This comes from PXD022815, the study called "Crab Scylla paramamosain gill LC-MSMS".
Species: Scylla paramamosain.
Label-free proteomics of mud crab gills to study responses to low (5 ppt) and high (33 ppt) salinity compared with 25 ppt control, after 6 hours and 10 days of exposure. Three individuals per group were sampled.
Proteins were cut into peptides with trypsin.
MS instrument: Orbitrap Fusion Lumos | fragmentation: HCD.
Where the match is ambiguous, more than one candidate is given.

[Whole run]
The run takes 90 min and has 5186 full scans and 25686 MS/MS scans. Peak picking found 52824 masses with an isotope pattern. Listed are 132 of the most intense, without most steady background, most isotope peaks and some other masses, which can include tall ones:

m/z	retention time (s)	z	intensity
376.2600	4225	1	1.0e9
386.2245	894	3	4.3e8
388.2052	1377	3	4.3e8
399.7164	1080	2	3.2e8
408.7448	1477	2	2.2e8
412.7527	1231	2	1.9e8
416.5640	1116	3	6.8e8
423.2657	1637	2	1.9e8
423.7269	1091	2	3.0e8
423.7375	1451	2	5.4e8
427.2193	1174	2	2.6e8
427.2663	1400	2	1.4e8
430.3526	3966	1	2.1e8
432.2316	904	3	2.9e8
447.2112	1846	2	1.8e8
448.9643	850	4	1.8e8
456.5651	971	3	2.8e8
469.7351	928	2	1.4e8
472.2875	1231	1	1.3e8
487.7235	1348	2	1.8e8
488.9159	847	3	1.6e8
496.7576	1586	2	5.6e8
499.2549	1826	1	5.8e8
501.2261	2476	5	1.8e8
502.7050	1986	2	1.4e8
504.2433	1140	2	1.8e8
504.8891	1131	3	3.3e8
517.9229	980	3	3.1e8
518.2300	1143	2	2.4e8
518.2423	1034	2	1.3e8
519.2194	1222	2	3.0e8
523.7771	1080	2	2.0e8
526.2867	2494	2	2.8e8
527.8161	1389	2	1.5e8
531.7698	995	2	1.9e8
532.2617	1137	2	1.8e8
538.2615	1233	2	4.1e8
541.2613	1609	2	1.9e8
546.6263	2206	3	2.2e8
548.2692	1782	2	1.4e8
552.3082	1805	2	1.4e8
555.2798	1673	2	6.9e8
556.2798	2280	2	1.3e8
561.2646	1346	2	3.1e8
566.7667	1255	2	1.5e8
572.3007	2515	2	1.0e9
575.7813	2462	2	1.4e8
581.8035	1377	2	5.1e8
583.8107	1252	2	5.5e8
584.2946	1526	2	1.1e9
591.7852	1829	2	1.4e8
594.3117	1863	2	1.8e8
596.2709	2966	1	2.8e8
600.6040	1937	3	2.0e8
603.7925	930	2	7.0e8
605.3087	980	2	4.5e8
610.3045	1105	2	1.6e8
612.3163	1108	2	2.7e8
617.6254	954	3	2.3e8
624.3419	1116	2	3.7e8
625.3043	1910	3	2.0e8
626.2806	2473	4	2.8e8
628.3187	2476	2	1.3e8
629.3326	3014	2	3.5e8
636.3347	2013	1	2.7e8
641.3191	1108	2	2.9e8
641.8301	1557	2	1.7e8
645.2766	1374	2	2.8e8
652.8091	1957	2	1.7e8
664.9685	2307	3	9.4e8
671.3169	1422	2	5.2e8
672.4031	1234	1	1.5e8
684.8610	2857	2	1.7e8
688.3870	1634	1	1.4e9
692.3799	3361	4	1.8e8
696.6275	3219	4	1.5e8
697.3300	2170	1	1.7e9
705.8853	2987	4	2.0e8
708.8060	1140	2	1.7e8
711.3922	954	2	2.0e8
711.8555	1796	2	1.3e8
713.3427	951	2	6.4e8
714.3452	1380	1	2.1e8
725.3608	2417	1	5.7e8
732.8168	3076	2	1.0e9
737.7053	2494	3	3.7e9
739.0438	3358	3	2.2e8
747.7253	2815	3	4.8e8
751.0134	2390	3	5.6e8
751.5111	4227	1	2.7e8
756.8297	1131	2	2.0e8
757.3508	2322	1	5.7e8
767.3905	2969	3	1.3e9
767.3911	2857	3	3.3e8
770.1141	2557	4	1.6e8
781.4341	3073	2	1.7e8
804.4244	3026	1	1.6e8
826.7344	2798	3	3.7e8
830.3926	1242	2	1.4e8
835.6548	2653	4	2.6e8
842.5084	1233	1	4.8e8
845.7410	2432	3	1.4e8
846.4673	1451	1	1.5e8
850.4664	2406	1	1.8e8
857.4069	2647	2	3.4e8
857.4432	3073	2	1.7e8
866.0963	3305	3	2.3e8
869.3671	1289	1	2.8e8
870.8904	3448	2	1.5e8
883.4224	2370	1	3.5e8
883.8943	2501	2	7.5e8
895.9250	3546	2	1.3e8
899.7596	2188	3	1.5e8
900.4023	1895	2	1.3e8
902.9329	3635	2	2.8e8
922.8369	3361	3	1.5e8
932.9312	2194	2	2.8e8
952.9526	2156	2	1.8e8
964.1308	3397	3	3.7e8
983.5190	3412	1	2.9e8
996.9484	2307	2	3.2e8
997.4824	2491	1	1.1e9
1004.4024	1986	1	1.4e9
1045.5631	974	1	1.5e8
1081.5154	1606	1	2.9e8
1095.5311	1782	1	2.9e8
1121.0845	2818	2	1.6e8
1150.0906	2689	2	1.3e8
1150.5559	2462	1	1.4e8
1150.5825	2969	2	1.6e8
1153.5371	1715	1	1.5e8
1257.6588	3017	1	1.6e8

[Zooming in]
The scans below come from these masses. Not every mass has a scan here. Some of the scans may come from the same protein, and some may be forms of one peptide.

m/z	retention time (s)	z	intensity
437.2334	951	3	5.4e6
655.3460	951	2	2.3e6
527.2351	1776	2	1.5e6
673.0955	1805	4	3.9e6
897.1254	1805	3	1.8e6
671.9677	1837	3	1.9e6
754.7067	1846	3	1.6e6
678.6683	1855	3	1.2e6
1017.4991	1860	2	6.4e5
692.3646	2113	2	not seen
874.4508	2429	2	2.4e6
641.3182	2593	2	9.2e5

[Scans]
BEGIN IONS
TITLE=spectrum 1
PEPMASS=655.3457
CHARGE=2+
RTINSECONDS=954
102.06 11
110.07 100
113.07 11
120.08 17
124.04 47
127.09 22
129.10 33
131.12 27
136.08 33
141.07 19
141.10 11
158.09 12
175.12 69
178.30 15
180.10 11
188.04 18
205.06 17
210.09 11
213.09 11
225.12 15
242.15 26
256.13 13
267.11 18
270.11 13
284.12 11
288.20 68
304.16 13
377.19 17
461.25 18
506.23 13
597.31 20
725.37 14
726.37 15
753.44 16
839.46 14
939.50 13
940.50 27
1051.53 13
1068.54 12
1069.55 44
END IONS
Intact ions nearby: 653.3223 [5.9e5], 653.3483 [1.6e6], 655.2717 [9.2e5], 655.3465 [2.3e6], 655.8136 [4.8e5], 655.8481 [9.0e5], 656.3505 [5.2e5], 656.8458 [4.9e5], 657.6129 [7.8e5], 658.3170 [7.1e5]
Ranking: {"LQETLQGHDLR": "very high"}
Fragment matches: 175.12 y1, 288.20 y2, 597.31 y5, 725.37 y6, 939.50 y8, 1068.54 y9, 242.15 b2, 158.09 y1-NH3, 461.25 y8-H2O++, 225.12 b2-NH3, 102.06 imm E, 110.07 imm H

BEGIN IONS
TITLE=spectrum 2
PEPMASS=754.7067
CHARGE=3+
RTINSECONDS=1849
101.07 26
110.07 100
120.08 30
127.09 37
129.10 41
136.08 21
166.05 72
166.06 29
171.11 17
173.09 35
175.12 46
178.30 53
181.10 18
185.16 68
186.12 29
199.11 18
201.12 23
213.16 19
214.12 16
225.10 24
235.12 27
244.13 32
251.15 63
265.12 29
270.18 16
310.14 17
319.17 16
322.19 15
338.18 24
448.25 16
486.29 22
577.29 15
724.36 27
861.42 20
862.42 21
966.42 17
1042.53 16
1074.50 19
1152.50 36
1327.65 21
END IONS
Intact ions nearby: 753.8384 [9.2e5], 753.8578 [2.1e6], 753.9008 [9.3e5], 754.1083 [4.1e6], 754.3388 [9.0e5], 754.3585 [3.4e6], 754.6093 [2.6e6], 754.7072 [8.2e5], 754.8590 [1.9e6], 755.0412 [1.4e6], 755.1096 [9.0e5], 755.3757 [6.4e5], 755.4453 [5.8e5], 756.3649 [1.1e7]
Ranking: {"LAHKDFTATGVITNSNPTEVM[Oxidation]": "low"}
Fragment matches: 166.05 y1, 265.12 y2, 322.19 b3, 1042.53 b10, 201.12 y2-CH4SO, 270.18 int. GVI, 110.07 imm H, 120.08 imm F

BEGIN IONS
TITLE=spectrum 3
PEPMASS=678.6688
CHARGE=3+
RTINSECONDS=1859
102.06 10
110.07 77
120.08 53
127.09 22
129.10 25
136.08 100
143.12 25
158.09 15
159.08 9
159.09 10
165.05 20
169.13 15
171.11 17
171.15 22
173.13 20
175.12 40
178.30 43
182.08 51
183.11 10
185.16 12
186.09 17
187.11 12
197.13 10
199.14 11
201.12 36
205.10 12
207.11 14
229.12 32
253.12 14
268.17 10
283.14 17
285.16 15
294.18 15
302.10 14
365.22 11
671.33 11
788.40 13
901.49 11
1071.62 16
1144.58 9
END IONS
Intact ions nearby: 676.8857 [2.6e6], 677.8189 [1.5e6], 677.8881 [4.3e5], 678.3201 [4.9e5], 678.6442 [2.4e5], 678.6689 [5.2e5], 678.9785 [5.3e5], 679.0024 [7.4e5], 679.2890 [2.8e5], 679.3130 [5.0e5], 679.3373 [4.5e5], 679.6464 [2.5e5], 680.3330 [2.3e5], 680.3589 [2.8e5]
Ranking: {"VVSIDHHLQDQSEPPVAY": "high"}
Fragment matches: 182.08 y1, 253.12 y2, 199.14 b2, 788.40 b7, 901.49 b8, 1144.58 b10, 268.17 b3-H2O, 671.33 b12-H2O++, 171.15 a2, 294.18 int. PPV, 365.22 int. PPVA, 102.06 imm E, 110.07 imm H, 136.08 imm Y

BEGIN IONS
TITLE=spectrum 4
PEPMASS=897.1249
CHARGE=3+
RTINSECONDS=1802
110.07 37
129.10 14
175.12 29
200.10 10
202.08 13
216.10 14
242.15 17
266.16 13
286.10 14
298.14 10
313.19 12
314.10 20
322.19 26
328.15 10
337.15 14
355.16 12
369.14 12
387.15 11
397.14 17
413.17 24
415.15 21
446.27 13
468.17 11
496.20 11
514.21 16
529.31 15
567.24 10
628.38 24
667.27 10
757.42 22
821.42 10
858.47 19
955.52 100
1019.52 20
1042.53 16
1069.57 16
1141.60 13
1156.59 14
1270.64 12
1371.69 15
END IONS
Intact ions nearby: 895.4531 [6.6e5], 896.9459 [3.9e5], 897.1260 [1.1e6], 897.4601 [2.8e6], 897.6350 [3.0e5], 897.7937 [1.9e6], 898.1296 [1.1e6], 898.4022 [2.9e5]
Ranking: {"LAHKDFTATGVITNSNPTEVM[Oxidation]ATVR": "high"}
Fragment matches: 175.12 y1, 446.27 y4, 821.42 y7, 1019.52 y9, 322.19 b3, 1042.53 b10, 1141.60 b11, 529.31 y5-CH4SO, 628.38 y6-CH4SO, 757.42 y7-CH4SO, 858.47 y8-CH4SO, 955.52 y9-CH4SO, 1069.57 y10-CH4SO, 1156.59 y11-CH4SO, 1270.64 y12-CH4SO, 1371.69 y13-CH4SO, 328.15 int. PTE, 110.07 imm H

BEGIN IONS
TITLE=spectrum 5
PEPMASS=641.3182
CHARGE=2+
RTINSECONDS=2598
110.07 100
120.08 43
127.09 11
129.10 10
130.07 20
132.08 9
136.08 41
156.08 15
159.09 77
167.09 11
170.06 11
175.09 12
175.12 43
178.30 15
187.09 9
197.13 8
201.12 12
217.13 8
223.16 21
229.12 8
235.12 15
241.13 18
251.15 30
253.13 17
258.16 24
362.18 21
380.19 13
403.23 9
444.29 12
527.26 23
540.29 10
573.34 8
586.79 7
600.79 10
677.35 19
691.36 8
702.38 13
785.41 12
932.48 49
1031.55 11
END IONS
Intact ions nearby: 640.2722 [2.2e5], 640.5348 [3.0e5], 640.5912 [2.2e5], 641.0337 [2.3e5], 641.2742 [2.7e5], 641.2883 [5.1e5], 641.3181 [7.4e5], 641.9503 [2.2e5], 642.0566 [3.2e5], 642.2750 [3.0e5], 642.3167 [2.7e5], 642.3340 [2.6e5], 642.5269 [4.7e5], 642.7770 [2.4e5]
Ranking: {"WVFM[Oxidation]EEGVLR": "high"}
Fragment matches: 175.12 y1, 444.29 y4, 573.34 y5, 702.38 y6, 785.41 y7-CH4SO, 932.48 y8-CH4SO, 1031.55 y9-CH4SO, 258.16 a2, 120.08 imm F, 159.09 imm W

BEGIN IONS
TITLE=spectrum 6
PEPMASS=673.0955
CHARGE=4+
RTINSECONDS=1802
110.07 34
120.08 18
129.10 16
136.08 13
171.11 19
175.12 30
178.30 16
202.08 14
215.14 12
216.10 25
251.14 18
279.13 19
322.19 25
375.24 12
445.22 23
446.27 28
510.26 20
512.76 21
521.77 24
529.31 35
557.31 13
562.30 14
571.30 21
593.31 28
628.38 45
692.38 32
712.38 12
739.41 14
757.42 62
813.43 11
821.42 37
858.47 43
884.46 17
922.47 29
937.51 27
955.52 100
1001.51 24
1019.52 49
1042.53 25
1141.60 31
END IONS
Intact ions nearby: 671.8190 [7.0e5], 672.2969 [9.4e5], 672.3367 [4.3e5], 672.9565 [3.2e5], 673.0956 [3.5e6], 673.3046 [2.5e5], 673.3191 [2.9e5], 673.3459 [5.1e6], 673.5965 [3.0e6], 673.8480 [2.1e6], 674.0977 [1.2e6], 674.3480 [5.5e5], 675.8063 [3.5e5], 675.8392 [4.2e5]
Same neutral mass as scan 4, in a different charge state and at about the same time. Shared peaks include scan 4's b3, b10, b11, y1, y4, y7 and y9.
Ranking: {"LAHKDFTATGVITNSNPTEVM[Oxidation]ATVR": "very high"}
Fragment matches: 175.12 y1, 375.24 y3, 446.27 y4, 593.31 y5, 692.38 y6, 821.42 y7, 922.47 y8, 1019.52 y9, 510.26 y9++, 322.19 b3, 712.38 b6, 813.43 b7, 884.46 b8, 1042.53 b10, 521.77 b10++, 1141.60 b11, 571.30 b11++, 529.31 y5-CH4SO, 628.38 y6-CH4SO, 757.42 y7-CH4SO, 858.47 y8-CH4SO, 955.52 y9-CH4SO, 1001.51 y9-H2O, 512.76 b10-H2O++, 562.30 b11-H2O++, 202.08 int. NS, 215.14 int. IT, 216.10 int. TN, 110.07 imm H, 120.08 imm F

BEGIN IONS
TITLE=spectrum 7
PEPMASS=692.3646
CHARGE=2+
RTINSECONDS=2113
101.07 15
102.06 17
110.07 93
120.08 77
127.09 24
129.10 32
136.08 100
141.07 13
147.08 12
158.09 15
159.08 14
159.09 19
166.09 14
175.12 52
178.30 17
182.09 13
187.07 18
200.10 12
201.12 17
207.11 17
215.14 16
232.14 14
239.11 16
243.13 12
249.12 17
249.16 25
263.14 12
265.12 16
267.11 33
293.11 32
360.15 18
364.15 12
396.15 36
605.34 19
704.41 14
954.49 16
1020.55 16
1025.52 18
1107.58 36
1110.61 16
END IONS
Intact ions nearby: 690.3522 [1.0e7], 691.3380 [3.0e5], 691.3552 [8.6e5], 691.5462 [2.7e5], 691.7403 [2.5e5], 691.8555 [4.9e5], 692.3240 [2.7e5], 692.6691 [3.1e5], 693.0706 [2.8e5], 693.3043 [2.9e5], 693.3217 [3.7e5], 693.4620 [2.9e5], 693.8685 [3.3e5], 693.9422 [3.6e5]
Ranking: {"LYSSTQVSVRPF": "high"}
Fragment matches: 166.09 y1, 263.14 y2, 605.34 y5, 704.41 y6, 1020.55 y9, 1107.58 y10, 249.16 a2, 101.07 imm Q, 120.08 imm F, 136.08 imm Y

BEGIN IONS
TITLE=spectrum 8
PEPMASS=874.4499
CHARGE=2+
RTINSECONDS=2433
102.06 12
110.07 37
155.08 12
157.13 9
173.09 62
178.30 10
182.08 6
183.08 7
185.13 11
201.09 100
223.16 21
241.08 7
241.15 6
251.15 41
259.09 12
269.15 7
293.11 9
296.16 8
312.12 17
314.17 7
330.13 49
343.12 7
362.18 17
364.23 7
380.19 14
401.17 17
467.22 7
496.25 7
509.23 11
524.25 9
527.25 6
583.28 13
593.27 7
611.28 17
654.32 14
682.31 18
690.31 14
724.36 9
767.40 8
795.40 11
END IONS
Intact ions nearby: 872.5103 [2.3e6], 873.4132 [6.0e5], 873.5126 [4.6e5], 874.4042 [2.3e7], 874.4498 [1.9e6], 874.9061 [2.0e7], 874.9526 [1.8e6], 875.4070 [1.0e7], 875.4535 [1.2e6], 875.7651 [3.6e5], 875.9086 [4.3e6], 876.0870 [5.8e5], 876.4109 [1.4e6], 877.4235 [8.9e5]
Ranking: {"VALSLNNNEVNIYER": "low"}
Fragment matches: 467.22 y3, 102.06 imm E

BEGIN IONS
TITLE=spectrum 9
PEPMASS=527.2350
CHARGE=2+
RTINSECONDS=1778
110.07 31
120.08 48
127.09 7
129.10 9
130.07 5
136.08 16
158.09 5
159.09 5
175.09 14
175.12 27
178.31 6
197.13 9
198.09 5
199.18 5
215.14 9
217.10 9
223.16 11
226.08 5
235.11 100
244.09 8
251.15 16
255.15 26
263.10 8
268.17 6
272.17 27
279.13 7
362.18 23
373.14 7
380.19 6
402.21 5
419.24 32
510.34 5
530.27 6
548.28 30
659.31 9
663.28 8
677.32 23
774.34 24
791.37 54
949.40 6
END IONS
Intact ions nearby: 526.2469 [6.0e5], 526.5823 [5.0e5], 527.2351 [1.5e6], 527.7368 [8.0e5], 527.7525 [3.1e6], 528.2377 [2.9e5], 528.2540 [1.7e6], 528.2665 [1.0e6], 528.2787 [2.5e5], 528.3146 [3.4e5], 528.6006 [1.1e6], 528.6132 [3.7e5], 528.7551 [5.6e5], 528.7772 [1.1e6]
Ranking: {"DFNEEFPR": "very high"}
Fragment matches: 175.12 y1, 272.17 y2, 419.24 y3, 548.28 y4, 677.32 y5, 791.37 y6, 263.10 b2, 158.09 y1-NH3, 255.15 y2-NH3, 402.21 y3-NH3, 530.27 y4-H2O, 659.31 y5-H2O, 774.34 y6-NH3, 235.11 a2, 226.08 int. NE-H2O, 244.09 int. NE, 373.14 int. NEE, 120.08 imm F

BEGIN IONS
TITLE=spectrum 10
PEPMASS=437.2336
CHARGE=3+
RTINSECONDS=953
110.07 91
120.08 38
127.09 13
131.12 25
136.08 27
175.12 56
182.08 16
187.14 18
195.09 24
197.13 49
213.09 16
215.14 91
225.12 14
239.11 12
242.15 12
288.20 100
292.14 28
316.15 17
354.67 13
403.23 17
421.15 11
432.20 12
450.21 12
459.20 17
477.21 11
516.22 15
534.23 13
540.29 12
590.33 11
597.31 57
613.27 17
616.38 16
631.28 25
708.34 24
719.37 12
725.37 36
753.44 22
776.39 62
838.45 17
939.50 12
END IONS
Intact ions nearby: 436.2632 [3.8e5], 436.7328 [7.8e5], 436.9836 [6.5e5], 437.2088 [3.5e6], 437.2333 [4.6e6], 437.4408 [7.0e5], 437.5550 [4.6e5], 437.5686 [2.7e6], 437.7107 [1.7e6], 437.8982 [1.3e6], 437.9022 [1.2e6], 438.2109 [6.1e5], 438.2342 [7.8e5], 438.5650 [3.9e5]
The same neutral mass as scan 1, in a different charge state and at about the same time. The peaks in common include that scan's b2, y1, y2, y5, y6 and y8.
Ranking: {"LQETLQGHDLR": "very high"}
Fragment matches: 175.12 y1, 288.20 y2, 403.23 y3, 540.29 y4, 597.31 y5, 725.37 y6, 838.45 y7, 939.50 y8, 242.15 b2, 708.34 y6-NH3, 354.67 y6-NH3++, 225.12 b2-NH3, 187.14 int. TL-CO, 195.09 int. GH, 197.13 int. TL-H2O, 215.14 int. TL, 110.07 imm H

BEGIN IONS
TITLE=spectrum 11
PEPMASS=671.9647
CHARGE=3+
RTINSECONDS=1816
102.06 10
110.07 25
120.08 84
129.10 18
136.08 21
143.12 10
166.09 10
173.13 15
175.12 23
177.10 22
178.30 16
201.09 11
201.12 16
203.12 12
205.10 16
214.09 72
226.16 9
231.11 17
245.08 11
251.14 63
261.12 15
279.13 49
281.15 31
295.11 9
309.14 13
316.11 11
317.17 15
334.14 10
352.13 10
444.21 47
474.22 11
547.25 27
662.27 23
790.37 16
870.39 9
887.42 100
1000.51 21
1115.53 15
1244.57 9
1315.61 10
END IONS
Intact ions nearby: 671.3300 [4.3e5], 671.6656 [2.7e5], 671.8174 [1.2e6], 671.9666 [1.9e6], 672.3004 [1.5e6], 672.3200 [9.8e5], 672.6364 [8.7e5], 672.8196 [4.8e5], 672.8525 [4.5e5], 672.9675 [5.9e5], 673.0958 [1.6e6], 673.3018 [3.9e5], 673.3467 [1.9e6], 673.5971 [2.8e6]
Ranking: {"FM[Oxidation]GFEAAEDIPKDENER": "very high"}
Fragment matches: 175.12 y1, 547.25 y4, 662.27 y5, 790.37 y6, 887.42 y7, 444.21 y7++, 1000.51 y8, 1115.53 y9, 1244.57 y10, 1315.61 y11, 295.11 b2, 352.13 b3, 870.39 y7-NH3, 231.11 b2-CH4SO, 177.10 int. GF-CO, 201.09 int. EA, 205.10 int. GF, 226.16 int. PK, 245.08 int. ED, 316.11 int. AED, 334.14 int. GFE, 102.06 imm E, 120.08 imm F

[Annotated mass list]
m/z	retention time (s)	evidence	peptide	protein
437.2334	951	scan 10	LQETLQGHDLR	Actin-related protein 2/3 complex subunit (A0AAW0UEP1)
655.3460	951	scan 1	LQETLQGHDLR	Actin-related protein 2/3 complex subunit (A0AAW0UEP1)
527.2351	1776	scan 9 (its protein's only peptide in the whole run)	DFNEEFPR	Protein kinase domain-containing protein (A0AAW0SNB3) (rests on one peptide)
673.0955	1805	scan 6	LAHKDFTATGVITNSNPTEVM[Oxidation]ATVR	Tyrosinase copper-binding domain-containing protein (A0AAW0T3R8)
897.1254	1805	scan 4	LAHKDFTATGVITNSNPTEVM[Oxidation]ATVR	Tyrosinase copper-binding domain-containing protein (A0AAW0T3R8)
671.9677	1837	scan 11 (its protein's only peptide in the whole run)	FM[Oxidation]GFEAAEDIPKDENER	Lactoylglutathione lyase (A0AAW0TXH7) (rests on one peptide)
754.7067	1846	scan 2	LAHKDFTATGVITNSNPTEVM[Oxidation] (uncertain)	Tyrosinase copper-binding domain-containing protein (A0AAW0T3R8), if the peptide is right
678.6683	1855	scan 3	VVSIDHHLQDQSEPPVAY	Dolichyl-diphosphooligosaccharide--protein glycosyltransferase 48 kDa subunit (A0AAW0SKQ4)
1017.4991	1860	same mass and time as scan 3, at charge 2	VVSIDHHLQDQSEPPVAY	Dolichyl-diphosphooligosaccharide--protein glycosyltransferase 48 kDa subunit (A0AAW0SKQ4)
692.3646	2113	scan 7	LYSSTQVSVRPF	Dolichyl-diphosphooligosaccharide--protein glycosyltransferase 48 kDa subunit (A0AAW0SKQ4)
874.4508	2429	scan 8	VALSLNNNEVNIYER (uncertain)	Actin-related protein 2/3 complex subunit (A0AAW0UEP1), if the peptide is right
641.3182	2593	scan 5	WVFM[Oxidation]EEGVLR	Dolichyl-diphosphooligosaccharide--protein glycosyltransferase 48 kDa subunit (A0AAW0SKQ4)

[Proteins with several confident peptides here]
- Scans 3, 5 and 7: 3 peptides of Dolichyl-diphosphooligosaccharide--protein glycosyltransferase 48 kDa subunit (O3P69_008365, A0AAW0SKQ4). These scans cover residues 281-308 and 386-397 of its 443 residues.